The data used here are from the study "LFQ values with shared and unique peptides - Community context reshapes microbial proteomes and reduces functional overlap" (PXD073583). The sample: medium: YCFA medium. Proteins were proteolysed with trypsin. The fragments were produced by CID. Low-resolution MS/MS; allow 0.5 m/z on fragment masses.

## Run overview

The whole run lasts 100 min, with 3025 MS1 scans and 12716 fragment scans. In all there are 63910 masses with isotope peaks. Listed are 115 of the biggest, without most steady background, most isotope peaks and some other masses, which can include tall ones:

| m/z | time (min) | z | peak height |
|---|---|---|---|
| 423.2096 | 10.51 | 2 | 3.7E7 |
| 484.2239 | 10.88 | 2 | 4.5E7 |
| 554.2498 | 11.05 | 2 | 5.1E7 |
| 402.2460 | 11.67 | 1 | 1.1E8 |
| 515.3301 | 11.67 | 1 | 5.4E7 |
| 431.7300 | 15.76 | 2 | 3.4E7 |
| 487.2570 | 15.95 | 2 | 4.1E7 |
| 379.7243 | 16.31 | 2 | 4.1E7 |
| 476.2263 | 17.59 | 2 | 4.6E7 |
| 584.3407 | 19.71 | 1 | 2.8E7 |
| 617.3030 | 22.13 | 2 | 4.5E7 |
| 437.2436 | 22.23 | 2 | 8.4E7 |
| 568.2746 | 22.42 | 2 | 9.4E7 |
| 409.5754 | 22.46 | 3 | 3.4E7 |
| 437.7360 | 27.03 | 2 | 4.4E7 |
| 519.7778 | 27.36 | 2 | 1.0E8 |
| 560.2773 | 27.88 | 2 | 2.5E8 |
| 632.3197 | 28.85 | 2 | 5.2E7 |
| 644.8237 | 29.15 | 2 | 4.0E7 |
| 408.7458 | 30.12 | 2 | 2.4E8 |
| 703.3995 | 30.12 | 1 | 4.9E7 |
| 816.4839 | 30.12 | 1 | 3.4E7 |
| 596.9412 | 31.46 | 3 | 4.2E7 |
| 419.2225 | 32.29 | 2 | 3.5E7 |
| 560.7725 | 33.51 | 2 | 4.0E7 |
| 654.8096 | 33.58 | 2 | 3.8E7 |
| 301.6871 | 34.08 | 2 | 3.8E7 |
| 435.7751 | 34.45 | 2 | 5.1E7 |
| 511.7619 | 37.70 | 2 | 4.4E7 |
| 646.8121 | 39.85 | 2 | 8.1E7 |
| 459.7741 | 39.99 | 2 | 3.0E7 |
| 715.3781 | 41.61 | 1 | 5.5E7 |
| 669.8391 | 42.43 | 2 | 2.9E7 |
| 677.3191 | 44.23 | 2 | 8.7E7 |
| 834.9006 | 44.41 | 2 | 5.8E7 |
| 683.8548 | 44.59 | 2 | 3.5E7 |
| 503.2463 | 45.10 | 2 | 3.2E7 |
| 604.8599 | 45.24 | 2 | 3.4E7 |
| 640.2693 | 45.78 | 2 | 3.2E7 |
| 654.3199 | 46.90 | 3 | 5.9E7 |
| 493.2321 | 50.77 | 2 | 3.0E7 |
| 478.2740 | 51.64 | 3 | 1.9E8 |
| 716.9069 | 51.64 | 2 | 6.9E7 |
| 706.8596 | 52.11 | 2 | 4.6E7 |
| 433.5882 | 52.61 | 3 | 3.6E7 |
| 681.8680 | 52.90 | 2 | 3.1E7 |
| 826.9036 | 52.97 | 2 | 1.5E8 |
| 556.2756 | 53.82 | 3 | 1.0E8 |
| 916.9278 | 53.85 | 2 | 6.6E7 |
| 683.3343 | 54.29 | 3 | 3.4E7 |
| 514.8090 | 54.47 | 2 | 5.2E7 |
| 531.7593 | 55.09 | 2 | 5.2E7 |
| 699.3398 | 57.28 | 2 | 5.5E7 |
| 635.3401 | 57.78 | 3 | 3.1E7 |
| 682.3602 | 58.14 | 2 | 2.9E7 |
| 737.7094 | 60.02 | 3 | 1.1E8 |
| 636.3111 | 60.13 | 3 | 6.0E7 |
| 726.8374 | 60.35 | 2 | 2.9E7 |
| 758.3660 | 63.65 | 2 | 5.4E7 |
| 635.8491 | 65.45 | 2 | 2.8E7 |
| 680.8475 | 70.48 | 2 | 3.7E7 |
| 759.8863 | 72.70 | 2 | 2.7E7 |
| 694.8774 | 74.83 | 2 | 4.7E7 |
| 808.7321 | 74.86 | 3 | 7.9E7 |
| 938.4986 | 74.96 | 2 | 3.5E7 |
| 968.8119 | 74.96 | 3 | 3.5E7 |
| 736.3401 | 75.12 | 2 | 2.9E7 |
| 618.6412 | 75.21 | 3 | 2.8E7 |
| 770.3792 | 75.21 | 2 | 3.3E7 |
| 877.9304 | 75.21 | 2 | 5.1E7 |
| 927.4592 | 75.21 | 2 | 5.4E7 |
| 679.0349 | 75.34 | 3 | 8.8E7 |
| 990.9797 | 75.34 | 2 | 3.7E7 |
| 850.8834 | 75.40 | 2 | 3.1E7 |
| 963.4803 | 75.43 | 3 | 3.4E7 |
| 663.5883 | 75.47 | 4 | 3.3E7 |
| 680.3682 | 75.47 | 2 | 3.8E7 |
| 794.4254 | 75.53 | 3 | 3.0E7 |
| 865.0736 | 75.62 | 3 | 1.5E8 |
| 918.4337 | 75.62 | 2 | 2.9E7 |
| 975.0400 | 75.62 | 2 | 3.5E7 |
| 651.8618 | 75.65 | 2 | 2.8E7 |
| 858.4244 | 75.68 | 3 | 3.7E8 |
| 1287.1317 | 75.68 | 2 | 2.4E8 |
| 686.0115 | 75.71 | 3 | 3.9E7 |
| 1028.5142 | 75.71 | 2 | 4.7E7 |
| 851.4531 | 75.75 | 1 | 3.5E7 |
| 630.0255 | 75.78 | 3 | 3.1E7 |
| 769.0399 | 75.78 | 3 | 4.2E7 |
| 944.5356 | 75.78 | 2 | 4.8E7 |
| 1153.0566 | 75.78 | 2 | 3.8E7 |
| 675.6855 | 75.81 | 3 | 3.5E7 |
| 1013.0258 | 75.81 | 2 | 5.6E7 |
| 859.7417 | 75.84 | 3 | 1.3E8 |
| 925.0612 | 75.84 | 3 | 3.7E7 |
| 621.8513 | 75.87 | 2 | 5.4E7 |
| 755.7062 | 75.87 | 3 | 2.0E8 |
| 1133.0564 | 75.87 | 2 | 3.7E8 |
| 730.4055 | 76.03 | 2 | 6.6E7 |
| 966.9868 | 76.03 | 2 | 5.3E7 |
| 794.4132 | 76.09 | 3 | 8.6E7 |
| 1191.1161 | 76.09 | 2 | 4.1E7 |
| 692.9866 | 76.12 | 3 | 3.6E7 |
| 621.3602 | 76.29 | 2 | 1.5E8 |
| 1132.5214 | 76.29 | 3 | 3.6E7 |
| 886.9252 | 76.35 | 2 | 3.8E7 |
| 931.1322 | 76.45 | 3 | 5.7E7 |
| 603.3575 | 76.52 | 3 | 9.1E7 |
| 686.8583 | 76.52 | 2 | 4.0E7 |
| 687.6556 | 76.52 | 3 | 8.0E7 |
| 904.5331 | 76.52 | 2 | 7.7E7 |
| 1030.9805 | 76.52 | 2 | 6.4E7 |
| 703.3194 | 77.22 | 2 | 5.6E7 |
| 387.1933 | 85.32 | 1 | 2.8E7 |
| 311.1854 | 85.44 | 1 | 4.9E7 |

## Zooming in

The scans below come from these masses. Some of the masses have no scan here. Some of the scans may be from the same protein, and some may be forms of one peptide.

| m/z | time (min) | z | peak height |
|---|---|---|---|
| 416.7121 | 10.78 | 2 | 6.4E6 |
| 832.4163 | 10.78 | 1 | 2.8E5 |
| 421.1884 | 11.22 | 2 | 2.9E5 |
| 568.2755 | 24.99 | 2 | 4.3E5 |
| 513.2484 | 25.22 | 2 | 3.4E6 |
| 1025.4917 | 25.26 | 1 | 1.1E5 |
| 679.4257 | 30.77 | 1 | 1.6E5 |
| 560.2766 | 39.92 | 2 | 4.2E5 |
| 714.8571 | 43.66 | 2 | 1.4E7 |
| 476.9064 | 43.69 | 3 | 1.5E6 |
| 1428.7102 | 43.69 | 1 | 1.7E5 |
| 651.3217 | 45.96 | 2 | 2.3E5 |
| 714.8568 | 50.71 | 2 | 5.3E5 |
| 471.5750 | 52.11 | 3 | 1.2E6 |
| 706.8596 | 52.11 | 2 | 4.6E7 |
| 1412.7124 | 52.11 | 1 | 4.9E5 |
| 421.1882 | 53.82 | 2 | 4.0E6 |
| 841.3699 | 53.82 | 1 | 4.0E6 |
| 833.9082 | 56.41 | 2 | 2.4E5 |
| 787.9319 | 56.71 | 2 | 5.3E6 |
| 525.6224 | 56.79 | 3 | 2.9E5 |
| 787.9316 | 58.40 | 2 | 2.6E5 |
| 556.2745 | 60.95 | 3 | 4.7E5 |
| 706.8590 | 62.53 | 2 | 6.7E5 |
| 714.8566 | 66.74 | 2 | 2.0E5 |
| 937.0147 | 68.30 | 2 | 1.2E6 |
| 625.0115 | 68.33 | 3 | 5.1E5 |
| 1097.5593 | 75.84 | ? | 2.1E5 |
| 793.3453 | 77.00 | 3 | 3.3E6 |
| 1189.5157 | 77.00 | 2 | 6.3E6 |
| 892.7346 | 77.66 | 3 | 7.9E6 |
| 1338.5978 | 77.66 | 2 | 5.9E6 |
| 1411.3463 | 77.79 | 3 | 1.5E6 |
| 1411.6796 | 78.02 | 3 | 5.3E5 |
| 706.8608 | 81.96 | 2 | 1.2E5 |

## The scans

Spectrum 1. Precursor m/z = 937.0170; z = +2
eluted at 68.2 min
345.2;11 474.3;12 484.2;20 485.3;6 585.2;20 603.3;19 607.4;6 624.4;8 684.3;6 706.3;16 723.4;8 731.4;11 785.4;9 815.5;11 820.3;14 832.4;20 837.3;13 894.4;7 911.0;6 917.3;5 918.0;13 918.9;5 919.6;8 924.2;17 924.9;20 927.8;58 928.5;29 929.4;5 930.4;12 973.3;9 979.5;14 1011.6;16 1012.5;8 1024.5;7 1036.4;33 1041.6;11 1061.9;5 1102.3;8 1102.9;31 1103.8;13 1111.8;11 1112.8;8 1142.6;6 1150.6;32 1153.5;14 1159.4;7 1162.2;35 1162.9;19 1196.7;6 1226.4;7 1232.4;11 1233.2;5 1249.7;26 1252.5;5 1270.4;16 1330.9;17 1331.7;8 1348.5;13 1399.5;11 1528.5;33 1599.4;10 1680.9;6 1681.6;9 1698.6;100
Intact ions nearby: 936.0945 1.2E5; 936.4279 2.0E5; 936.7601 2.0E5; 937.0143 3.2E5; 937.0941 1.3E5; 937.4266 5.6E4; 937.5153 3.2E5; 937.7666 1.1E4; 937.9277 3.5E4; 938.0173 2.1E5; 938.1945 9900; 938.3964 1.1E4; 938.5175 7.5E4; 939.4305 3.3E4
Match: LANLLVVNGFTQEEAVR (99%)
From: Putative endopeptidase (SAMN02745229_03745, A0A1M6EM26, Butyrivibrio fibrisolvens)
Assignments: 345.2 is y3 | 474.3 is y4 | 585.2 is y5-H2O | 603.3 is y5 | 607.4 is b6-NH3 | 624.4 is b6 | 706.3 is b7-NH3 | 723.4 is b7 | 731.4 is y6 or y13++ | 820.3 is b8-NH3 | 832.4 is y7 | 837.3 is b8 | 894.4 is b9 | 927.8 is precursor-H2O++ | 979.5 is y8 | 1024.5 is b10-NH3 | 1036.4 is y9 | 1041.6 is b10 | 1142.6 is b11 | 1150.6 is y10 | 1249.7 is y11 | 1252.5 is b12-H2O | 1348.5 is y12 | 1399.5 is b13 | 1528.5 is b14 | 1680.9 is b16-H2O | 1698.6 is b16

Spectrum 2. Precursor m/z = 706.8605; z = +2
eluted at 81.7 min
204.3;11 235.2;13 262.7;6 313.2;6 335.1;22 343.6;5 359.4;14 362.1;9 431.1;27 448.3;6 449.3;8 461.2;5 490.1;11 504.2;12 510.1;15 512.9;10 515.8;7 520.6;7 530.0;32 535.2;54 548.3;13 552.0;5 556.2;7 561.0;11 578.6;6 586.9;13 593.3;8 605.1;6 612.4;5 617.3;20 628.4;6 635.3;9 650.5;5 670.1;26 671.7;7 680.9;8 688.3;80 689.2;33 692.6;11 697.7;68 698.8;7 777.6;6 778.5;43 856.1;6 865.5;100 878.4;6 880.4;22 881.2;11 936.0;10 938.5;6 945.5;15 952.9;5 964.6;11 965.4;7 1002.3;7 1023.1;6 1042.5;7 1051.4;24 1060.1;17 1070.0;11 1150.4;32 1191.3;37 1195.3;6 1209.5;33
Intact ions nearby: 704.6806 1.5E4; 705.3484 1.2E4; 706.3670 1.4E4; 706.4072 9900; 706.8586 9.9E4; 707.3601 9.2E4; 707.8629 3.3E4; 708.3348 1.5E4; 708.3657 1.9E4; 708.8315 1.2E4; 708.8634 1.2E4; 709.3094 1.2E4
Match: YVVSVSAGDSLMGK (99%)
From: Putative endopeptidase (SAMN02745229_03745, A0A1M6EM26, Butyrivibrio fibrisolvens)
Assignments: 204.3 is y2 | 235.2 is a2 | 335.1 is y3 | 362.1 is b3 | 431.1 is b4-H2O or y4-NH3 | 448.3 is y4 | 449.3 is b4 | 530.0 is b5-H2O | 535.2 is y5 | 548.3 is b5 | 617.3 is b6-H2O | 635.3 is b6 | 688.3 is b7-H2O | 689.2 is b7-H2O M+1 | 697.7 is precursor-H2O++ | 778.5 is y8 | 865.5 is y9 | 878.4 is b9 | 964.6 is y10 | 1051.4 is y11 | 1150.4 is y12 | 1209.5 is b12

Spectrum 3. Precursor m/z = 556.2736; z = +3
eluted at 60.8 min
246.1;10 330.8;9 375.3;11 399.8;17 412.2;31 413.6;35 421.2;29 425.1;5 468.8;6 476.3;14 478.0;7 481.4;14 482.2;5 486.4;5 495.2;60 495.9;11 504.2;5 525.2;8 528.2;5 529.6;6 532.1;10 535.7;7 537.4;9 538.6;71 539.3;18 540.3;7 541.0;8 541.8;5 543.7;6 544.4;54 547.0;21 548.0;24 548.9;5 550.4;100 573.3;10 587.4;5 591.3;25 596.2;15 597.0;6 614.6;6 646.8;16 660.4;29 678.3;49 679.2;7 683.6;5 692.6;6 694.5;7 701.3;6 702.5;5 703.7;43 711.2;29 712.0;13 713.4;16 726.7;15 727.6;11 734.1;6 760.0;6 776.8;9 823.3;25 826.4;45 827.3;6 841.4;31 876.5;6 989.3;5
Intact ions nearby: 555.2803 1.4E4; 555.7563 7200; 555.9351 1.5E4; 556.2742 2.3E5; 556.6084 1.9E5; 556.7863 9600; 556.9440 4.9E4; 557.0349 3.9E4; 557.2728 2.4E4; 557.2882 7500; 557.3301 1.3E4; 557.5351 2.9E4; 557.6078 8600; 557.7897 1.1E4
Match: LHDLYALYSDTEAR (99%)
From: Putative endopeptidase (SAMN02745229_03745, A0A1M6EM26, Butyrivibrio fibrisolvens)
Assignments: 246.1 is y2 | 375.3 is y3 | 412.2 is y7-H2O++ | 413.6 is b7++ | 421.2 is y7++ | 476.3 is y4 | 478.0 is y8++ | 495.2 is b8++ | 538.6 is b9++ | 550.4 is precursor-H2O+++ | 573.3 is y5-H2O | 591.3 is y5 | 596.2 is b10++ | 646.8 is b11++ | 660.4 is y6-H2O | 678.3 is y6 | 679.2 is y6 M+1 | 711.2 is b12++ | 713.4 is b6 | 823.3 is y7-H2O | 826.4 is b7 | 827.3 is b7 M+1 | 841.4 is y7

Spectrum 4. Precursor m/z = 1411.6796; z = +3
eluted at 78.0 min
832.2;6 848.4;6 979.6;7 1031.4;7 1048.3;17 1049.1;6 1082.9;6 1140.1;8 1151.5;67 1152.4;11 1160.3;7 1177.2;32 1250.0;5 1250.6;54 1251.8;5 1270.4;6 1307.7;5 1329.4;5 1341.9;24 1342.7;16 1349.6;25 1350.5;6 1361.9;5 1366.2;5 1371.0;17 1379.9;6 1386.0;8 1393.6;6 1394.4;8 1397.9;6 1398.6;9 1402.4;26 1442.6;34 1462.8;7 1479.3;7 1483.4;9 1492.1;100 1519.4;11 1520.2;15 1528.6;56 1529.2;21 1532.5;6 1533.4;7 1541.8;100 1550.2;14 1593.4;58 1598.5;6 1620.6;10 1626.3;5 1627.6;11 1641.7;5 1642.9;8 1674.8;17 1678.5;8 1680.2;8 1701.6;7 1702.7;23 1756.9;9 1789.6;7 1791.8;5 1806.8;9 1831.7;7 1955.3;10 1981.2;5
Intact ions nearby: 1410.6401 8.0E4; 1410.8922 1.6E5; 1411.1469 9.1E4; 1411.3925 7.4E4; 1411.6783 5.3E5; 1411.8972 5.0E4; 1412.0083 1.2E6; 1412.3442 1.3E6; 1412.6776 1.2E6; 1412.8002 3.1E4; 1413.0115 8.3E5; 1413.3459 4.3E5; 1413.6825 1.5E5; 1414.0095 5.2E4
Match: DYYENEAYEPYIQLYNQYLANLLVVN(deam)GFTQEEAVR (85%); another sequence or form (15%)
From: Putative endopeptidase (SAMN02745229_03745, A0A1M6EM26, Butyrivibrio fibrisolvens)
Assignments: 832.2 is y7 | 979.6 is y8 | 1031.4 is b8-NH3 | 1048.3 is b8 | 1049.1 is b8 M+1 | 1082.9 is y19++ | 1140.1 is y20++ | 1151.5 is y10 | 1152.4 is y10 M+1 | 1160.3 is b9-NH3 | 1177.2 is b9 | 1250.6 is y11 | 1251.8 is y11 M+1 | 1341.9 is y23++ | 1349.6 is y12 | 1350.5 is y12 M+1 | 1386.0 is b22++ | 1398.6 is y24++ | 1442.6 is b23++ | 1462.8 is y13 | 1483.4 is b24-H2O++ | 1492.1 is b24++ | 1520.2 is y26-NH3++ or y26-H2O++ | 1528.6 is y26++ | 1541.8 is b25++ | 1593.4 is y27++ | 1627.6 is b27++ | 1674.8 is y28++ | 1678.5 is b13 | 1791.8 is b14 | 1806.8 is b30-H2O++ | 1831.7 is y31++

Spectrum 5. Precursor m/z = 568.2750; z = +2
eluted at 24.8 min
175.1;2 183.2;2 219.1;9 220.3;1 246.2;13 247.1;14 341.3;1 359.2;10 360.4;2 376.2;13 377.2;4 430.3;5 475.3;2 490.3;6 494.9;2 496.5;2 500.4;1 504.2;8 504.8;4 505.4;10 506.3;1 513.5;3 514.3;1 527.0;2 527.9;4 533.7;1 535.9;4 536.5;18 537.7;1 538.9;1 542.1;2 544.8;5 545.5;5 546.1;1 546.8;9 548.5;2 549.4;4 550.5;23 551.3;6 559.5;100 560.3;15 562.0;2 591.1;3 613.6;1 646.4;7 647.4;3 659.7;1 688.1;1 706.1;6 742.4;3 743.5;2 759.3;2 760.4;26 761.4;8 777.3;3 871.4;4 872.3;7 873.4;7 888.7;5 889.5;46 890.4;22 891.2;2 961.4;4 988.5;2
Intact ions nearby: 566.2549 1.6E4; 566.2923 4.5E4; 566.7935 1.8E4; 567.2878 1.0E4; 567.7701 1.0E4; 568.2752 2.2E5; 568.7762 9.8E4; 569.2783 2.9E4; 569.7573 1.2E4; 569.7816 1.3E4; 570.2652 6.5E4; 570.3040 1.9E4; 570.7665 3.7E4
Match: M(ox)VENTDAIAR (99%)
From: Putative endopeptidase (SAMN02745229_03745, A0A1M6EM26, Butyrivibrio fibrisolvens)
Assignments: 175.1 is y1 | 219.1 is a2 | 246.2 is y2 | 247.1 is b2 | 359.2 is y3 | 360.4 is y3 M+1 | 376.2 is b3 | 377.2 is b3 M+1 | 430.3 is y4 | 490.3 is b4 | 545.5 is y5 | 559.5 is precursor-H2O++ | 591.1 is b5 | 646.4 is y6 | 647.4 is y6 M+1 | 706.1 is b6 | 742.4 is y7-H2O | 760.4 is y7 | 761.4 is y7 M+1 | 777.3 is b7 | 871.4 is y8-H2O | 873.4 is b8-NH3 | 889.5 is y8 | 961.4 is b9 | 988.5 is y9

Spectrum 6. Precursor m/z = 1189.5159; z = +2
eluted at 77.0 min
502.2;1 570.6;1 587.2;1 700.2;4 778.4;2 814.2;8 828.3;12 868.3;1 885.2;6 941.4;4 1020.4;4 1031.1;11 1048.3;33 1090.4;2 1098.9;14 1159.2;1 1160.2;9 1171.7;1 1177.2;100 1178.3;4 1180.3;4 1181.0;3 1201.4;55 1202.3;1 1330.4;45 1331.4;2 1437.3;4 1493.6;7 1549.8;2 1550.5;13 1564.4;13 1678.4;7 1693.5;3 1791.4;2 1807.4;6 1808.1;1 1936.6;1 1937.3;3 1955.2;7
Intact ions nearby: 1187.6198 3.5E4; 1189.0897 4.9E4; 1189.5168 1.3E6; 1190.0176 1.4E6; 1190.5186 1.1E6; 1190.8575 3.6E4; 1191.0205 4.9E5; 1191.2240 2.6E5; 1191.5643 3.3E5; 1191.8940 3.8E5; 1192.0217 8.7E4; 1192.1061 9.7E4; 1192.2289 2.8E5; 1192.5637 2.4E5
Relative to scan 4, this peptide measures about 1855.00 Da lighter. Recurring here: that scan's b8, b9 and b13.
Match: DYYENEAYEPYIQLYNQY (99%)
From: Putative endopeptidase (SAMN02745229_03745, A0A1M6EM26, Butyrivibrio fibrisolvens)
Assignments: 587.2 is y4 | 700.2 is y5 | 814.2 is b6 | 828.3 is y6 | 885.2 is b7 | 941.4 is y7 | 1020.4 is a8 | 1031.1 is b8-NH3 | 1048.3 is b8 | 1159.2 is b9-H2O | 1160.2 is b9-NH3 | 1177.2 is b9 | 1178.3 is b9 M+1 | 1180.3 is precursor-H2O++ | 1201.4 is y9 | 1202.3 is y9 M+1 | 1330.4 is y10 | 1331.4 is y10 M+1 | 1437.3 is b11 | 1493.6 is y11 | 1550.5 is b12 | 1564.4 is y12 | 1678.4 is b13 | 1693.5 is y13

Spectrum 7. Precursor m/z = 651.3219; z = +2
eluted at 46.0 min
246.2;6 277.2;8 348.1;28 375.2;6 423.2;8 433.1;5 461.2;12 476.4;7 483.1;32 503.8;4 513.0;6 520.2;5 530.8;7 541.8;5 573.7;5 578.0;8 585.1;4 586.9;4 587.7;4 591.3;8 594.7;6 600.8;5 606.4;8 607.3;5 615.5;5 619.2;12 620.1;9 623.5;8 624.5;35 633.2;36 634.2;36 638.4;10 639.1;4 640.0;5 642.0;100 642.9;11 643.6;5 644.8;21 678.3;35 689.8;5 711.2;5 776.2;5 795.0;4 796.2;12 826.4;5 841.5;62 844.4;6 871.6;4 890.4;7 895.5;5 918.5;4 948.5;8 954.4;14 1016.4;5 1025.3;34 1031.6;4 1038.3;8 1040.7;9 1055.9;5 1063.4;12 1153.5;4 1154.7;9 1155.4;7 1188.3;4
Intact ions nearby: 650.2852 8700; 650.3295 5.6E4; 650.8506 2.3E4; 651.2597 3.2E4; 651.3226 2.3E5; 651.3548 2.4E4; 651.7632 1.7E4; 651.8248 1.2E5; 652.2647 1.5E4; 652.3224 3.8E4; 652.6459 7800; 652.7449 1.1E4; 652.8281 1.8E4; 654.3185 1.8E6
Relative to scan 3, this peptide measures about 365.17 Da lighter. The peaks in common include that scan's y2, y3, y4, y5, y6 and y7. Moved by the same mass: scan 3's b6 to 348.1 (b3 here), b7 to 461.2 (b4 here).
Match: LYALYSDTEAR (99%)
From: Putative endopeptidase (SAMN02745229_03745, A0A1M6EM26, Butyrivibrio fibrisolvens)
Assignments: 246.2 is y2 | 277.2 is b2 | 348.1 is b3 | 375.2 is y3 | 461.2 is b4 | 476.4 is y4 | 591.3 is y5 | 606.4 is b5-H2O | 624.5 is b5 | 642.0 is precursor-H2O++ | 678.3 is y6 | 711.2 is b6 | 826.4 is b7 | 841.5 is y7 | 954.4 is y8 | 1025.3 is y9

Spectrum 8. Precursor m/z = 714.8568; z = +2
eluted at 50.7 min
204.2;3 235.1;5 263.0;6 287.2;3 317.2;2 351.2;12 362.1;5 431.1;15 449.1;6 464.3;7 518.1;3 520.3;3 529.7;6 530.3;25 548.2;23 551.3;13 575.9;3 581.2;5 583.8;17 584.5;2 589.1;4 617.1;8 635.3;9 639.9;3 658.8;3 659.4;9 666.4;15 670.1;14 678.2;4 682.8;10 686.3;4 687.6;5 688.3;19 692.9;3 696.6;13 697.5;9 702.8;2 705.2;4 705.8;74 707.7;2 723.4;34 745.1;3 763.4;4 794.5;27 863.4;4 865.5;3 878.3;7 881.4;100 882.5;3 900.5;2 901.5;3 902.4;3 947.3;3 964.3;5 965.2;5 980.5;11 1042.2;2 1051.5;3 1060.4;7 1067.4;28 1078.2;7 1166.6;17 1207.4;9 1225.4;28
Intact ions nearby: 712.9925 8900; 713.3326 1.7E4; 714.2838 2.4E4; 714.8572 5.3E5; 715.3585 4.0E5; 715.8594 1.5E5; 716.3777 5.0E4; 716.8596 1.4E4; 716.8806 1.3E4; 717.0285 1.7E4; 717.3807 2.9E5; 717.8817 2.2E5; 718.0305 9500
Compared with scan 2, this peptide measures about 15.99 Da heavier. Recurring here: scan 2's b4, b5, b6, b9 and y2. Shifted by that mass: scan 2's y3 to 351.2, y4 to 464.3, y5 to 551.3, y8 to 794.5, y9 to 881.4.
Match: YVVSVSAGDSLM(ox)GK (99%)
From: Putative endopeptidase (SAMN02745229_03745, A0A1M6EM26, Butyrivibrio fibrisolvens)
Assignments: 204.2 is y2 | 235.1 is a2 | 263.0 is b2 | 351.2 is y3 | 449.1 is b4 | 464.3 is y4 | 520.3 is a5 | 530.3 is b5-H2O | 548.2 is b5 | 551.3 is y5 | 583.8 is y12++ | 635.3 is b6 | 666.4 is y6 | 705.8 is precursor-H2O++ | 723.4 is y7 | 763.4 is b8 | 794.5 is y8 | 863.4 is y9-H2O | 878.3 is b9 | 881.4 is y9 | 882.5 is y9 M+1 | 980.5 is y10 | 1166.6 is y12

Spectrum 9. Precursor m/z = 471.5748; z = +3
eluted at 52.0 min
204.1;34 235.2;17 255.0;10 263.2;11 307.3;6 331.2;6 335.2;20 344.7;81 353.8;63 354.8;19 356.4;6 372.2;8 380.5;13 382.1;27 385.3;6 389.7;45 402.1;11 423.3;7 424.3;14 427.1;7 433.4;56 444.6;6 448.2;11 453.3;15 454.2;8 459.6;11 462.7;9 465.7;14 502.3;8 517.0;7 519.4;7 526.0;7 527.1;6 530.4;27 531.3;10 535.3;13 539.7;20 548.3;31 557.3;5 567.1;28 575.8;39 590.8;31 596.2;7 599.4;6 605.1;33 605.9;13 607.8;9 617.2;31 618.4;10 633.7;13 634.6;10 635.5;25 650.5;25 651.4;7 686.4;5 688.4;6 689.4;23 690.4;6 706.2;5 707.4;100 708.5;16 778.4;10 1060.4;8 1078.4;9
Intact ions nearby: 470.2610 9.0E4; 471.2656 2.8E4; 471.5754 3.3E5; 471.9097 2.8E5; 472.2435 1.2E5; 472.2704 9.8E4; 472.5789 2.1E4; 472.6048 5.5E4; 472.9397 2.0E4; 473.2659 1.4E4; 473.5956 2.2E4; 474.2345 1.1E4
The same neutral mass as scan 2, at another charge, but 30 min earlier. The peaks in common include scan 2's b5, b6, y2, y3, y4, y5 and y8.
Match: YVVSVSAGDSLMGK (99%)
From: Putative endopeptidase (SAMN02745229_03745, A0A1M6EM26, Butyrivibrio fibrisolvens)
Assignments: 204.1 is y2 | 235.2 is a2 | 263.2 is b2 | 335.2 is y3 | 344.7 is b7-H2O++ | 353.8 is b7++ | 382.1 is b8++ | 389.7 is y8++ | 424.3 is y9-H2O++ | 433.4 is y9++ | 448.2 is y4 | 465.7 is precursor-H2O+++ | 530.4 is b5-H2O | 531.3 is b5-H2O M+1 | 535.3 is y5 | 539.7 is b11++ | 548.3 is b5 | 575.8 is y12++ | 596.2 is b12-H2O++ | 605.1 is b12++ | 633.7 is b13++ | 635.5 is b6 | 650.5 is y6 | 651.4 is y6 M+1 | 688.4 is b7-H2O | 706.2 is b7 | 707.4 is y7 | 708.5 is y7 M+1 | 778.4 is y8 | 1078.4 is b11

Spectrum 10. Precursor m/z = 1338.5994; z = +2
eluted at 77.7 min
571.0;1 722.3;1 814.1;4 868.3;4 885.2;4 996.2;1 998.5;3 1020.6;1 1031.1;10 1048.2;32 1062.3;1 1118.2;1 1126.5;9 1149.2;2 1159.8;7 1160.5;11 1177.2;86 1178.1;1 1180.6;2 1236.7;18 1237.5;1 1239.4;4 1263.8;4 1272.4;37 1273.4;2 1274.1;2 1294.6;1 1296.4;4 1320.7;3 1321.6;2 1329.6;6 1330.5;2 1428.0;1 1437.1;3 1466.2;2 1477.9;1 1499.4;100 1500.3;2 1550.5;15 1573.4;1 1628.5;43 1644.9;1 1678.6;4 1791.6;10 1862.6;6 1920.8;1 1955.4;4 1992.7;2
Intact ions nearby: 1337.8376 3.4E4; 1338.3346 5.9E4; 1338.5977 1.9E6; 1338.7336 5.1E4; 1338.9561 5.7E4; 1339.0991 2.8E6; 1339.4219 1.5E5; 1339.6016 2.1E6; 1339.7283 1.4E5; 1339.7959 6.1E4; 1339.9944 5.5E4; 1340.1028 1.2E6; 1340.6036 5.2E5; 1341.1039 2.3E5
Against scan 6, the neutral mass is about 298.17 Da heavier. Recurring here: scan 6's b6, b8, b9, b11, b12 and b13. Shifted by that mass: scan 6's y5 to 998.5 (y8 here), y6 to 1126.5 (y9 here), y7 to 1239.4 (y10 here), y9 to 1499.4 (y12 here), y10 to 1628.5 (y13 here).
Match: DYYENEAYEPYIQLYNQYLAN (99%)
From: Putative endopeptidase (SAMN02745229_03745, A0A1M6EM26, Butyrivibrio fibrisolvens)
Assignments: 571.0 is b4 | 814.1 is b6 | 998.5 is y8 | 1031.1 is b8-NH3 | 1048.2 is b8 | 1126.5 is y9 | 1160.5 is b9-NH3 | 1177.2 is b9 | 1178.1 is b9 M+1 | 1239.4 is y10 | 1274.1 is b10 | 1329.6 is precursor-H2O++ | 1437.1 is b11 | 1499.4 is y12 | 1500.3 is y12 M+1 | 1550.5 is b12 | 1628.5 is y13 | 1678.6 is b13 | 1791.6 is b14 or y14 | 1862.6 is y15

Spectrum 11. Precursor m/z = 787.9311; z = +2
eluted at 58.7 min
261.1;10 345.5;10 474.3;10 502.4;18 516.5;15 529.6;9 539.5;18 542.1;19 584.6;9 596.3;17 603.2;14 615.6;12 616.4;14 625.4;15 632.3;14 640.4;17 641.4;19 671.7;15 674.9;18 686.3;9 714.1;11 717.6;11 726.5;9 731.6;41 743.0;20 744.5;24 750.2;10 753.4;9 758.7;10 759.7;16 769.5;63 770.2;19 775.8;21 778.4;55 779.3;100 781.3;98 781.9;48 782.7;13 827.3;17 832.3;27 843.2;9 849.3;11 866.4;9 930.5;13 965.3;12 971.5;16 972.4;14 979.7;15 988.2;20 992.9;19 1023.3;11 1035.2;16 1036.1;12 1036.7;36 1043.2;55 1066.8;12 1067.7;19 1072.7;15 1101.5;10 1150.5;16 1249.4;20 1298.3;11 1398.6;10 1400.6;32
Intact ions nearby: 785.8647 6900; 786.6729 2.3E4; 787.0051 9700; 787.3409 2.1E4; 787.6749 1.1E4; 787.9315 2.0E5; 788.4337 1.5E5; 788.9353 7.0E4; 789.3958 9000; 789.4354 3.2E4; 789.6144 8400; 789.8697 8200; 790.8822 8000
Against scan 1, the neutral mass is about 298.17 Da lighter. The peaks in common include scan 1's y4, y5, y7, y9, y10 and y11. Shifted by that mass: scan 1's b8 to 539.5 (b5 here), b9 to 596.3 (b6 here), b13 to 1101.5 (b10 here), b16 to 1400.6 (b13 here).
Match: LLVVNGFTQEEAVR (99%)
From: Putative endopeptidase (SAMN02745229_03745, A0A1M6EM26, Butyrivibrio fibrisolvens)
Assignments: 474.3 is y4 | 539.5 is b5 | 596.3 is b6 | 603.2 is y5 | 625.4 is y11++ | 674.9 is y12++ | 731.6 is y13++ or y6 | 779.3 is precursor-H2O++ | 827.3 is b8-NH3 | 832.3 is y7 | 1036.7 is y9 | 1101.5 is b10 | 1150.5 is y10 | 1249.4 is y11 | 1400.6 is b13

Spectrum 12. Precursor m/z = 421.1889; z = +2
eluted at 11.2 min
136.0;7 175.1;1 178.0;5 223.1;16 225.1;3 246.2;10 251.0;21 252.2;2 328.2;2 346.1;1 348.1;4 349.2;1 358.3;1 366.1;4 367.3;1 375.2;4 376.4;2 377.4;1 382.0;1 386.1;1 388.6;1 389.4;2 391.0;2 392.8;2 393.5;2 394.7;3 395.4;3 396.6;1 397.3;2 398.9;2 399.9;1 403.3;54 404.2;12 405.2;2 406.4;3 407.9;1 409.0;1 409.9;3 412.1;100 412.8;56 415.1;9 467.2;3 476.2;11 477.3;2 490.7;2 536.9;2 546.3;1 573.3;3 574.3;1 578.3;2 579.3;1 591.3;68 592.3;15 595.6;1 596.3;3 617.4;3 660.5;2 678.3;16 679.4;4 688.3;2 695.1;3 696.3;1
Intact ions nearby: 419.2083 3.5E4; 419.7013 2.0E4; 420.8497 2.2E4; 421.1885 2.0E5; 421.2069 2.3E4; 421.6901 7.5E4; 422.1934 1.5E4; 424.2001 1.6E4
Against scan 7, this peptide measures about 460.27 Da lighter. Recurring here: that scan's y2, y3, y4, y5 and y6. Shifted by that mass: scan 7's b6 to 251.0 (b2 here), b7 to 366.1 (b3 here).
Match: YSDTEAR (99%)
From: Putative endopeptidase (SAMN02745229_03745, A0A1M6EM26, Butyrivibrio fibrisolvens)
Assignments: 223.1 is a2 | 246.2 is y2 | 251.0 is b2 | 348.1 is b3-H2O | 366.1 is b3 | 367.3 is b3 M+1 | 375.2 is y3 | 412.1 is precursor-H2O++ | 467.2 is b4 | 476.2 is y4 | 477.3 is y4 M+1 | 573.3 is y5-H2O | 574.3 is y5-H2O M+1 | 578.3 is b5-H2O | 591.3 is y5 | 592.3 is y5 M+1 | 596.3 is b5 | 678.3 is y6 | 679.4 is y6 M+1

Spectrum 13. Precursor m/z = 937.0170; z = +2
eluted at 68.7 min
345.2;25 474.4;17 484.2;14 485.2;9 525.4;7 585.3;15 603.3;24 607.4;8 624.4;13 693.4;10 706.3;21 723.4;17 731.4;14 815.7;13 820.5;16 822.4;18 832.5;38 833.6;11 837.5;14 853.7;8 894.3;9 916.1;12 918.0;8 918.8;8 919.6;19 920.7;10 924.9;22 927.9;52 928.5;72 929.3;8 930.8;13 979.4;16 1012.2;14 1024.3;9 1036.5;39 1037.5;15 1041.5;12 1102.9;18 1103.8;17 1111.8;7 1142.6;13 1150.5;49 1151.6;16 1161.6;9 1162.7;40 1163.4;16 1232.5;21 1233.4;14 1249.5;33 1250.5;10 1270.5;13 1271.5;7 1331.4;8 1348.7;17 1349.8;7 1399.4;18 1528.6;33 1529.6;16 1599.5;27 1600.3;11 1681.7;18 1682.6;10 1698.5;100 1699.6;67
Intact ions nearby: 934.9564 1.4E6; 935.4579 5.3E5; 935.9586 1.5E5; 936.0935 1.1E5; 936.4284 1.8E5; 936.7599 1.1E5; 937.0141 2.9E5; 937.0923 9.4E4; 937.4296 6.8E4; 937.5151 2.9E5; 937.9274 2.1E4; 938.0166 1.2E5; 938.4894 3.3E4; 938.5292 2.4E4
The same precursor as scan 1. Recurring here: that scan's y3, y5, y7, y8, y9, y10, y11 and y12.
Match: LANLLVVNGFTQEEAVR (99%)
From: Putative endopeptidase (SAMN02745229_03745, A0A1M6EM26, Butyrivibrio fibrisolvens)
Assignments: 345.2 is y3 | 525.4 is b5 | 585.3 is y5-H2O | 603.3 is y5 | 607.4 is b6-NH3 | 624.4 is b6 | 706.3 is b7-NH3 | 723.4 is b7 | 731.4 is y6 or y13++ | 820.5 is b8-NH3 | 832.5 is y7 | 833.6 is y7 M+1 | 837.5 is b8 | 927.9 is precursor-H2O++ | 979.4 is y8 | 1036.5 is y9 | 1037.5 is y9 M+1 | 1041.5 is b10 | 1142.6 is b11 | 1150.5 is y10 | 1151.6 is y10 M+1 | 1249.5 is y11 | 1250.5 is y11 M+1 | 1348.7 is y12 | 1349.8 is y12 M+1 | 1528.6 is b14 | 1529.6 is b14 M+1

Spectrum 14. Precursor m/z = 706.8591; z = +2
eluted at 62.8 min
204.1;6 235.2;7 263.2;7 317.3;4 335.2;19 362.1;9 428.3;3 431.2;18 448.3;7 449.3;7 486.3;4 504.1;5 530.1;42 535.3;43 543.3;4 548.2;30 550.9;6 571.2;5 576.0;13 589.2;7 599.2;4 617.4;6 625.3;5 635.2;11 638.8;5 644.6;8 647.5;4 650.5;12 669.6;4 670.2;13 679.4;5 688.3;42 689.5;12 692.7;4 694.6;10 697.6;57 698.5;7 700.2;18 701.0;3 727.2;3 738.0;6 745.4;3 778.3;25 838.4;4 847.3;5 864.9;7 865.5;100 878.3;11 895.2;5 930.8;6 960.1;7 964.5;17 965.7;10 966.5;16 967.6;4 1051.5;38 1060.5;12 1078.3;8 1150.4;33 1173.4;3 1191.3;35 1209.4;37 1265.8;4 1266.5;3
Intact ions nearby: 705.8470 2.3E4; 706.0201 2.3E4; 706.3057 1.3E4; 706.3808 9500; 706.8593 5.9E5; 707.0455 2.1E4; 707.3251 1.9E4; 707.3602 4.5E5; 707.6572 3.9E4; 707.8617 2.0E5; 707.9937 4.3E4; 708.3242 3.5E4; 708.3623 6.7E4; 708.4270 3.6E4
The same neutral mass as scan 9, in a different charge state, but 11 min later. Shared peaks include scan 9's b6, y2, y3, y4, y5, y6, y8 and y12++.
Match: YVVSVSAGDSLMGK (99%)
From: Putative endopeptidase (SAMN02745229_03745, A0A1M6EM26, Butyrivibrio fibrisolvens)
Assignments: 204.1 is y2 | 235.2 is a2 | 263.2 is b2 | 317.3 is y3-H2O | 335.2 is y3 | 362.1 is b3 | 431.2 is b4-H2O or y4-NH3 | 448.3 is y4 | 530.1 is b5-H2O | 535.3 is y5 | 548.2 is b5 | 576.0 is y12++ | 617.4 is b6-H2O | 625.3 is y13++ | 635.2 is b6 | 650.5 is y6 | 688.3 is b7-H2O | 697.6 is precursor-H2O++ | 745.4 is b8-H2O | 778.3 is y8 | 847.3 is y9-H2O | 865.5 is y9 | 878.3 is b9 | 964.5 is y10 | 965.7 is y10 M+1 | 1051.5 is y11 | 1060.5 is b11-H2O | 1150.4 is y12 | 1209.4 is b12 | 1266.5 is b13

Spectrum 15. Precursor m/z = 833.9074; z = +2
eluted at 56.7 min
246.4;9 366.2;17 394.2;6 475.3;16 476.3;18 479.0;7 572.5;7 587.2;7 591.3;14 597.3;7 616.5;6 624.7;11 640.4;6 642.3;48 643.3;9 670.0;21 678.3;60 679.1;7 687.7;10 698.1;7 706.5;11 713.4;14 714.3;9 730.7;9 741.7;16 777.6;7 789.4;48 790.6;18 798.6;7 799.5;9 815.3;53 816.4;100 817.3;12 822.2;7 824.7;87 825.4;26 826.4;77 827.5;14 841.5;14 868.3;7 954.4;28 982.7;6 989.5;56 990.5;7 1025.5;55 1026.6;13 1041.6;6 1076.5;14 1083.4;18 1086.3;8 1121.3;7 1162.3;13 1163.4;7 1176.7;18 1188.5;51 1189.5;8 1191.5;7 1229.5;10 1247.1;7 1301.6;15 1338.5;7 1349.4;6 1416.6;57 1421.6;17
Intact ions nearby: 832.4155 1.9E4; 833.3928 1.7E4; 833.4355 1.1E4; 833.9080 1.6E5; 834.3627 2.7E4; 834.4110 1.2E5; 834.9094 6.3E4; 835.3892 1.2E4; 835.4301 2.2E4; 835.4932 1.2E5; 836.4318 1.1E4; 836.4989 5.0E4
The same neutral mass as scan 3, at another charge, but 4 min earlier. Shared peaks include scan 3's b6, b7, y4, y5, y6 and y7.
Match: LHDLYALYSDTEAR (99%)
From: Putative endopeptidase (SAMN02745229_03745, A0A1M6EM26, Butyrivibrio fibrisolvens)
Assignments: 366.2 is b3 | 476.3 is y4 | 591.3 is y5 | 642.3 is b5 | 643.3 is b5 M+1 | 678.3 is y6 | 679.1 is y6 M+1 | 713.4 is b6 | 777.6 is y13++ | 824.7 is precursor-H2O++ | 826.4 is b7 | 827.5 is b7 M+1 | 841.5 is y7 | 954.4 is y8 | 989.5 is b8 | 990.5 is b8 M+1 | 1025.5 is y9 | 1026.6 is y9 M+1 | 1076.5 is b9 | 1188.5 is y10 | 1189.5 is y10 M+1 | 1191.5 is b10 | 1301.6 is y11 | 1416.6 is y12 | 1421.6 is b12

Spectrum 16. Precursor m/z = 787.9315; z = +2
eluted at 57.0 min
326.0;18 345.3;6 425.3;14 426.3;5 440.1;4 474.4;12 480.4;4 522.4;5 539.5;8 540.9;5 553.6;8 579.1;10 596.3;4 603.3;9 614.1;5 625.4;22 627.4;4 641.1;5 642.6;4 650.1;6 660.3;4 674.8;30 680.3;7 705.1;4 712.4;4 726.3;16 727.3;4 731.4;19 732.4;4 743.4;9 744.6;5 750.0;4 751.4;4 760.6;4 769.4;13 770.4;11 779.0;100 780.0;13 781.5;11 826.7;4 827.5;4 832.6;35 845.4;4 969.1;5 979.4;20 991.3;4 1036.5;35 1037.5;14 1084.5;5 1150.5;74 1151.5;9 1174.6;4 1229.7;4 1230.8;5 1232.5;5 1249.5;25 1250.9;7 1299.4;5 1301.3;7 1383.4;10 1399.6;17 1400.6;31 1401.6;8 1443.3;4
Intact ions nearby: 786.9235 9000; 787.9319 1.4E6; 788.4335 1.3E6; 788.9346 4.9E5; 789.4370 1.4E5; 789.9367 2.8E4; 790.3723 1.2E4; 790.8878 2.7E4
The same precursor as scan 11, but 2 min earlier. The peaks in common include that scan's y4, y5, y7, y9, y10, y11, y11++ and y12++.
Match: LLVVNGFTQEEAVR (99%)
From: Putative endopeptidase (SAMN02745229_03745, A0A1M6EM26, Butyrivibrio fibrisolvens)
Assignments: 326.0 is b3 | 345.3 is y3 | 425.3 is b4 | 426.3 is b4 M+1 | 474.4 is y4 | 522.4 is b5-NH3 | 539.5 is b5 | 579.1 is b6-NH3 | 596.3 is b6 | 603.3 is y5 | 625.4 is y11++ | 674.8 is y12++ | 726.3 is b7-NH3 | 727.3 is b7-NH3 M+1 | 731.4 is y6 | 732.4 is y6 M+1 | 743.4 is b7 | 744.6 is b7 M+1 | 779.0 is precursor-H2O++ | 827.5 is b8-NH3 | 832.6 is y7 | 979.4 is y8 | 1036.5 is y9 | 1037.5 is y9 M+1 | 1084.5 is b10-NH3 | 1150.5 is y10 | 1151.5 is y10 M+1 | 1232.5 is y11-NH3 | 1249.5 is y11 | 1400.6 is b13 | 1401.6 is b13 M+1

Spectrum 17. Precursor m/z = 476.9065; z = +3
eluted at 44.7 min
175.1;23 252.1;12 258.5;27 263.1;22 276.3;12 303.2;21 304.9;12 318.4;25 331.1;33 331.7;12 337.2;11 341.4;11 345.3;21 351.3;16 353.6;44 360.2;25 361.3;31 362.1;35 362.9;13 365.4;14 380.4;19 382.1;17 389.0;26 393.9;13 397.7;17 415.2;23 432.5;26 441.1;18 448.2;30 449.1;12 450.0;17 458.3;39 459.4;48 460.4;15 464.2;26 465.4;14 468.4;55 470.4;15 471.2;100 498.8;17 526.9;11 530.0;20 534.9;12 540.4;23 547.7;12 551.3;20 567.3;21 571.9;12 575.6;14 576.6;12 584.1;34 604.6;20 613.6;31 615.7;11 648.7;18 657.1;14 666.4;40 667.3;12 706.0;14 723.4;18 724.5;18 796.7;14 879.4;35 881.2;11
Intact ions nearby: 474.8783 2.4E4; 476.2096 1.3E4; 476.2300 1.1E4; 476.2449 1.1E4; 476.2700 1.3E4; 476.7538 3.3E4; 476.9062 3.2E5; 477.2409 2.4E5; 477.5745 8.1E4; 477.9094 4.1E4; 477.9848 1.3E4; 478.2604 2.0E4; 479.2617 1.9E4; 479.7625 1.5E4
Same neutral mass as scan 8, in a different charge state, but 6 min earlier. The peaks in common include scan 8's b2, y3, y4, y5, y6, y7, y9 and y12++.
Match: YVVSVSAGDSLM(ox)GK (99%)
From: Putative endopeptidase (SAMN02745229_03745, A0A1M6EM26, Butyrivibrio fibrisolvens)
Assignments: 263.1 is b2 | 351.3 is y3 | 353.6 is b7++ | 362.1 is b3 or y7++ | 382.1 is b8++ | 397.7 is y8++ | 441.1 is y9++ | 464.2 is y4 | 471.2 is precursor-H2O+++ | 551.3 is y5 | 584.1 is y12++ | 613.6 is b12++ | 666.4 is y6 | 667.3 is y6 M+1 | 723.4 is y7 | 881.2 is y9

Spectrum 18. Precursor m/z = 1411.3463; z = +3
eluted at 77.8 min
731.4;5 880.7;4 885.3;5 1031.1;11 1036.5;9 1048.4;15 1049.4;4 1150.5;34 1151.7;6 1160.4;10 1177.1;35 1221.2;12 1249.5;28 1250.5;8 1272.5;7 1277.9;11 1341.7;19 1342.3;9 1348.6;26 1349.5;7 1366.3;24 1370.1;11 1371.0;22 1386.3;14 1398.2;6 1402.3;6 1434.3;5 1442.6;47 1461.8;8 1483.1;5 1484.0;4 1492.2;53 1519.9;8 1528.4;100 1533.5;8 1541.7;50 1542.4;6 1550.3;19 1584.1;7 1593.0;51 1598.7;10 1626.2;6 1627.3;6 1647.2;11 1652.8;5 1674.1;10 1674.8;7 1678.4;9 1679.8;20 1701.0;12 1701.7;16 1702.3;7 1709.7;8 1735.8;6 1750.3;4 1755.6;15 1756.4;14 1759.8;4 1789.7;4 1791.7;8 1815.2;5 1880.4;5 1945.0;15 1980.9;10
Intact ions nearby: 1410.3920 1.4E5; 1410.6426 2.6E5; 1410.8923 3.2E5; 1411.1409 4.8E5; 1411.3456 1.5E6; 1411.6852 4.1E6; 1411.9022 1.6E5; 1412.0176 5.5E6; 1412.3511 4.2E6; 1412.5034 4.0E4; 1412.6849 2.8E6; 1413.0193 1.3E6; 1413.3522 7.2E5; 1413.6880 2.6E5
Compared with scan 4, the neutral mass is about 1.00 Da lighter. The peaks in common include scan 4's b22++, b23++, b24++, b25++, y23++, y24++, y26++ and y27++.
Match: DYYENEAYEPYIQLYNQYLANLLVVNGFTQEEAVR (90%)
From: Putative endopeptidase (SAMN02745229_03745, A0A1M6EM26, Butyrivibrio fibrisolvens)
Assignments: 880.7 is y16++ | 885.3 is b7 | 1036.5 is y9 | 1048.4 is b8 | 1049.4 is b8 M+1 | 1150.5 is y10 | 1151.7 is y10 M+1 | 1160.4 is b9-NH3 | 1177.1 is b9 | 1221.2 is y21++ | 1249.5 is y11 | 1250.5 is y11 M+1 | 1272.5 is b20++ | 1277.9 is y22++ | 1341.7 is y23++ | 1348.6 is y12 | 1349.5 is y12 M+1 | 1386.3 is b22++ | 1398.2 is y24++ | 1442.6 is b23++ | 1461.8 is y13 | 1483.1 is b24-H2O++ | 1492.2 is b24++ | 1528.4 is y26++ | 1533.5 is b12-NH3 | 1541.7 is b25++ | 1550.3 is b12 | 1593.0 is y27++ | 1598.7 is b26++ | 1674.1 is y28++ | 1678.4 is b13 | 1701.0 is b28++ or y29-H2O++ | 1709.7 is y29++ | 1759.8 is y16 | 1791.7 is b14 | 1815.2 is b30++

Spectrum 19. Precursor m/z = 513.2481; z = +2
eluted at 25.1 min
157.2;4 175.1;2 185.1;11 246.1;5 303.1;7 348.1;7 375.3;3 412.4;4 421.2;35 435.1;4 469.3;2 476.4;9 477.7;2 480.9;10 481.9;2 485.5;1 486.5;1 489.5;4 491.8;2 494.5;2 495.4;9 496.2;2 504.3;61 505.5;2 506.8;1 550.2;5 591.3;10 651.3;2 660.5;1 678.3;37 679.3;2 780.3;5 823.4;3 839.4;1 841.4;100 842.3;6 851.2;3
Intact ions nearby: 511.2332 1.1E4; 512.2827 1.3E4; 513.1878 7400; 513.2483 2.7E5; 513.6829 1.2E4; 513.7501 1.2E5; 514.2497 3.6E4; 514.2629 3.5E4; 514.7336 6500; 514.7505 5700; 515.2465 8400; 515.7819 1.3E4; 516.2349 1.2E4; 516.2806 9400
Compared with scan 12, the neutral mass is about 184.12 Da heavier. Shared peaks include that scan's y2, y3, y4, y5 and y6. Shifted by that mass: that scan's b2 to 435.1 (b4 here), b3 to 550.2 (b5 here), b4 to 651.3 (b6 here), b5 to 780.3 (b7 here).
Match: ALYSDTEAR (99%)
From: Putative endopeptidase (SAMN02745229_03745, A0A1M6EM26, Butyrivibrio fibrisolvens)
Assignments: 175.1 is y1 | 185.1 is b2 | 246.1 is y2 | 348.1 is b3 | 375.3 is y3 | 421.2 is y7++ | 435.1 is b4 | 476.4 is y4 | 504.3 is precursor-H2O++ | 550.2 is b5 | 591.3 is y5 | 651.3 is b6 | 678.3 is y6 | 679.3 is y6 M+1 | 780.3 is b7 | 841.4 is y7 | 842.3 is y7 M+1 | 851.2 is b8

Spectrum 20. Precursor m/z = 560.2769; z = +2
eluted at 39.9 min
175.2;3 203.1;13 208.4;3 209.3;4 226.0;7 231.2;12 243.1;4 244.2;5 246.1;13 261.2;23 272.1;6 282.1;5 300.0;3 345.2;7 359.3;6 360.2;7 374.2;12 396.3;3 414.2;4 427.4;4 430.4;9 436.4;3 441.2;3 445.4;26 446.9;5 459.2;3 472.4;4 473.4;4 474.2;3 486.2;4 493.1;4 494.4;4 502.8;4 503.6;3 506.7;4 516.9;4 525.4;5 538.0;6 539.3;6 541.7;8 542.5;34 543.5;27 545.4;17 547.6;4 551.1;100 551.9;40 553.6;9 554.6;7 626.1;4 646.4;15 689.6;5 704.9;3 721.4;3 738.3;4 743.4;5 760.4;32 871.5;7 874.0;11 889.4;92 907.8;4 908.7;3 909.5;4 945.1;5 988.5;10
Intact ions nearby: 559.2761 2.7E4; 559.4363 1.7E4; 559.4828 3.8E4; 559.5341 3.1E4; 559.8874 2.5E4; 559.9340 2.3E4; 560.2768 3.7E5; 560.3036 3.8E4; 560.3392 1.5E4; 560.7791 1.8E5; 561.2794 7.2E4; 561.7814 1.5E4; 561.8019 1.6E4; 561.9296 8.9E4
Against scan 5, this peptide measures about 16.00 Da lighter. Recurring here: that scan's y2, y3, y4, y5, y6, y7, y8 and y9. Moved by the same mass: that scan's b2 to 231.2, b3 to 360.2.
Match: MVENTDAIAR (99%)
From: Putative endopeptidase (SAMN02745229_03745, A0A1M6EM26, Butyrivibrio fibrisolvens)
Assignments: 175.2 is y1 | 203.1 is a2 | 231.2 is b2 | 246.1 is y2 | 359.3 is y3 | 360.2 is b3 | 430.4 is y4 | 445.4 is y8++ | 545.4 is y5 | 551.1 is precursor-H2O++ | 646.4 is y6 | 760.4 is y7 | 871.5 is y8-H2O | 889.4 is y8 | 988.5 is y9

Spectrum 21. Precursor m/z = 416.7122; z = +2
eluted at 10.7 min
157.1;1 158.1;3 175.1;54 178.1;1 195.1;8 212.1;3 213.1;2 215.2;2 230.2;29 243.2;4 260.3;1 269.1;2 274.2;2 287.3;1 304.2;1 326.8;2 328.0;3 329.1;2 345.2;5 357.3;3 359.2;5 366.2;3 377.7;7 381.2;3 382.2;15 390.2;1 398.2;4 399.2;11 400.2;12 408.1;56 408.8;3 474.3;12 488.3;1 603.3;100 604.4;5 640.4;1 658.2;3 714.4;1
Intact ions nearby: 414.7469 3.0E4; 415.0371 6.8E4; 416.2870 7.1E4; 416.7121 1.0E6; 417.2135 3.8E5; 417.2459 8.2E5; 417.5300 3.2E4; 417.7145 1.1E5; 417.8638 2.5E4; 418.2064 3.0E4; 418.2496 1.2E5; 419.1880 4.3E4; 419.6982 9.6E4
Compared with scan 11, this peptide measures about 742.44 Da lighter. Shared peaks include that scan's y4 and y5. Shifted by that mass: scan 11's b10 to 359.2 (b3 here), b13 to 658.2 (b6 here).
Match: TQEEAVR (99%)
From: Putative endopeptidase (SAMN02745229_03745, A0A1M6EM26, Butyrivibrio fibrisolvens)
Assignments: 158.1 is y1-NH3 | 175.1 is y1 | 212.1 is b2-H2O | 230.2 is b2 | 274.2 is y2 | 345.2 is y3 | 357.3 is y6-H2O++ | 359.2 is b3 | 366.2 is y6++ | 408.1 is precursor-H2O++ | 474.3 is y4 | 603.3 is y5 | 604.4 is y5 M+1 | 640.4 is b6-H2O | 658.2 is b6

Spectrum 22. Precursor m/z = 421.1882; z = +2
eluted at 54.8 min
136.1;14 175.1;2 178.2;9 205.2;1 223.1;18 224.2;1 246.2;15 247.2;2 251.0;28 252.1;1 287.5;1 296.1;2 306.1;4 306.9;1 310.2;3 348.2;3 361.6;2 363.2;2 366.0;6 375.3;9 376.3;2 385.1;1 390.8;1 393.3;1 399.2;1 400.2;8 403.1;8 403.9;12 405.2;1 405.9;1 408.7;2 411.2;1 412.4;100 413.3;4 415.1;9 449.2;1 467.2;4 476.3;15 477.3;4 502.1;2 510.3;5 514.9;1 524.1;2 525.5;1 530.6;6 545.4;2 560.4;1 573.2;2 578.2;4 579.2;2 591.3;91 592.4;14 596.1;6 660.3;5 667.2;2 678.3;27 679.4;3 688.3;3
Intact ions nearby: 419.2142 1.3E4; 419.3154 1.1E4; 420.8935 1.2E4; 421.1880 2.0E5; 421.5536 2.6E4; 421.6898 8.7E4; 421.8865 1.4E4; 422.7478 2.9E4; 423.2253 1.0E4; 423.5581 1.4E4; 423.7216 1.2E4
Same precursor as scan 12, but 44 min later. The peaks in common include scan 12's b3, b4, b5, y2, y3, y4, y5 and y6.
Match: YSDTEAR (99%)
From: Putative endopeptidase (SAMN02745229_03745, A0A1M6EM26, Butyrivibrio fibrisolvens)
Assignments: 175.1 is y1 | 223.1 is a2 | 246.2 is y2 | 251.0 is b2 | 348.2 is b3-H2O | 366.0 is b3 | 375.3 is y3 | 376.3 is y3 M+1 | 412.4 is precursor-H2O++ | 467.2 is b4 | 476.3 is y4 | 477.3 is y4 M+1 | 578.2 is b5-H2O | 579.2 is b5-H2O M+1 | 591.3 is y5 | 592.4 is y5 M+1 | 596.1 is b5 | 660.3 is y6-H2O | 667.2 is b6 | 678.3 is y6 | 679.4 is y6 M+1

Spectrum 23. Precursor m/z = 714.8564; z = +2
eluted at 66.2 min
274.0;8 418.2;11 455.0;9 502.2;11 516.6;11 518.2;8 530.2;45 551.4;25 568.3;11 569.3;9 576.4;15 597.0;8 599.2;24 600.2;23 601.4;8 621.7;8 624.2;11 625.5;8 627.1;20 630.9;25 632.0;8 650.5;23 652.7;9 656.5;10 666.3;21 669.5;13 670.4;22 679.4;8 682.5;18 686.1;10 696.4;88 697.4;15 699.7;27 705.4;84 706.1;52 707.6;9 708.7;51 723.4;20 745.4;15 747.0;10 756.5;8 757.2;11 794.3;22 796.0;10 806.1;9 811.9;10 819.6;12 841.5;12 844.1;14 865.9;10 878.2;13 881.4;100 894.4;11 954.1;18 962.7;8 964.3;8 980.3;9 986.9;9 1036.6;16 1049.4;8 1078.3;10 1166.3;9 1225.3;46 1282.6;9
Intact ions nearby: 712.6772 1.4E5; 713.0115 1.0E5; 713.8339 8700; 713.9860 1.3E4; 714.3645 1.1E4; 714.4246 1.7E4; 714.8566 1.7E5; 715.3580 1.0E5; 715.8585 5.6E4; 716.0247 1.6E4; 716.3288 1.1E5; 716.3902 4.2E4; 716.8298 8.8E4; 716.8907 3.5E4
Same neutral mass as scan 17, at another charge, but 22 min later. Recurring here: that scan's y5, y6, y7 and y9.
Match: YVVSVSAGDSLM(ox)GK (99%)
From: Putative endopeptidase (SAMN02745229_03745, A0A1M6EM26, Butyrivibrio fibrisolvens)
Assignments: 530.2 is b5-H2O | 551.4 is y5 | 666.3 is y6 | 705.4 is precursor-H2O++ | 723.4 is y7 | 745.4 is b8-H2O | 794.3 is y8 | 881.4 is y9 | 980.3 is y10 | 1078.3 is b11 | 1225.3 is b12 | 1282.6 is b13

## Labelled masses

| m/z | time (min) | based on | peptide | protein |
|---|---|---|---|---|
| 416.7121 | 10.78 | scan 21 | TQEEAVR | Putative endopeptidase (A0A1M6EM26) |
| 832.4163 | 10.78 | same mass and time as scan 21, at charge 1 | TQEEAVR | Putative endopeptidase (A0A1M6EM26) |
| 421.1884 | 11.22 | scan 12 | YSDTEAR | Putative endopeptidase (A0A1M6EM26) |
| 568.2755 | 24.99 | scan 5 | M(ox)VENTDAIAR | Putative endopeptidase (A0A1M6EM26) |
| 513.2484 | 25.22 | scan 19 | ALYSDTEAR | Putative endopeptidase (A0A1M6EM26) |
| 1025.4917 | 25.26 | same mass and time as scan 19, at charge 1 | ALYSDTEAR | Putative endopeptidase (A0A1M6EM26) |
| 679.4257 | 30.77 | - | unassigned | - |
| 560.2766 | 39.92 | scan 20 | MVENTDAIAR | Putative endopeptidase (A0A1M6EM26) |
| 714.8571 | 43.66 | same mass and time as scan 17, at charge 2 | YVVSVSAGDSLM(ox)GK | Putative endopeptidase (A0A1M6EM26) |
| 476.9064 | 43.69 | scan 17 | YVVSVSAGDSLM(ox)GK | Putative endopeptidase (A0A1M6EM26) |
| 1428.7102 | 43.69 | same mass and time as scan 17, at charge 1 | YVVSVSAGDSLM(ox)GK | Putative endopeptidase (A0A1M6EM26) |
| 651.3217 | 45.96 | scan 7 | LYALYSDTEAR | Putative endopeptidase (A0A1M6EM26) |
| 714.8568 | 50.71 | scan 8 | YVVSVSAGDSLM(ox)GK | Putative endopeptidase (A0A1M6EM26) |
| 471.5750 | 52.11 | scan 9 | YVVSVSAGDSLMGK | Putative endopeptidase (A0A1M6EM26) |
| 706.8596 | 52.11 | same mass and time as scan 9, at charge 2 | YVVSVSAGDSLMGK | Putative endopeptidase (A0A1M6EM26) |
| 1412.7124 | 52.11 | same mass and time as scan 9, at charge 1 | YVVSVSAGDSLMGK | Putative endopeptidase (A0A1M6EM26) |
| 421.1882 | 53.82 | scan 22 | YSDTEAR | Putative endopeptidase (A0A1M6EM26) |
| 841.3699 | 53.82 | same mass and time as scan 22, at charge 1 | YSDTEAR | Putative endopeptidase (A0A1M6EM26) |
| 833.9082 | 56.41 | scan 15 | LHDLYALYSDTEAR | Putative endopeptidase (A0A1M6EM26) |
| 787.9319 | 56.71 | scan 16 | LLVVNGFTQEEAVR | Putative endopeptidase (A0A1M6EM26) |
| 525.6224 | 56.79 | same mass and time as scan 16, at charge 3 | LLVVNGFTQEEAVR | Putative endopeptidase (A0A1M6EM26) |
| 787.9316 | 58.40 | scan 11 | LLVVNGFTQEEAVR | Putative endopeptidase (A0A1M6EM26) |
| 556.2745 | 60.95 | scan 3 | LHDLYALYSDTEAR | Putative endopeptidase (A0A1M6EM26) |
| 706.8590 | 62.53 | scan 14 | YVVSVSAGDSLMGK | Putative endopeptidase (A0A1M6EM26) |
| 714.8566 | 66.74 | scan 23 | YVVSVSAGDSLM(ox)GK | Putative endopeptidase (A0A1M6EM26) |
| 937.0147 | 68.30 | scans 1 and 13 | LANLLVVNGFTQEEAVR | Putative endopeptidase (A0A1M6EM26) |
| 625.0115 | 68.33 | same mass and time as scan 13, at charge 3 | LANLLVVNGFTQEEAVR | Putative endopeptidase (A0A1M6EM26) |
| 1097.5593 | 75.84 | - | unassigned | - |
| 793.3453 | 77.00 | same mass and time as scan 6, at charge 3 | DYYENEAYEPYIQLYNQY | Putative endopeptidase (A0A1M6EM26) |
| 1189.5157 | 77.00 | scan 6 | DYYENEAYEPYIQLYNQY | Putative endopeptidase (A0A1M6EM26) |
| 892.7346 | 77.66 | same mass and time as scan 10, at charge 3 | DYYENEAYEPYIQLYNQYLAN | Putative endopeptidase (A0A1M6EM26) |
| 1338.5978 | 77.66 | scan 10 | DYYENEAYEPYIQLYNQYLAN | Putative endopeptidase (A0A1M6EM26) |
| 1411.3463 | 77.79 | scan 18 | DYYENEAYEPYIQLYNQYLANLLVVNGFTQEEAVR | Putative endopeptidase (A0A1M6EM26) |
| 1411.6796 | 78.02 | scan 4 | DYYENEAYEPYIQLYNQYLANLLVVN(deam)GFTQEEAVR | Putative endopeptidase (A0A1M6EM26) |
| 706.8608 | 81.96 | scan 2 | YVVSVSAGDSLMGK | Putative endopeptidase (A0A1M6EM26) |

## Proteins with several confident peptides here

- Scans 1, 2, 3, 4, 5, 6, 7, 8, 9, 10, 11, 12, 13, 14, 15, 16, 17, 18, 19, 20, 21, 22 and 23: 12 peptides of Putative endopeptidase (SAMN02745229_03745, A0A1M6EM26, Butyrivibrio fibrisolvens). These scans cover residues 115-128 and 184-242 of its 685 residues.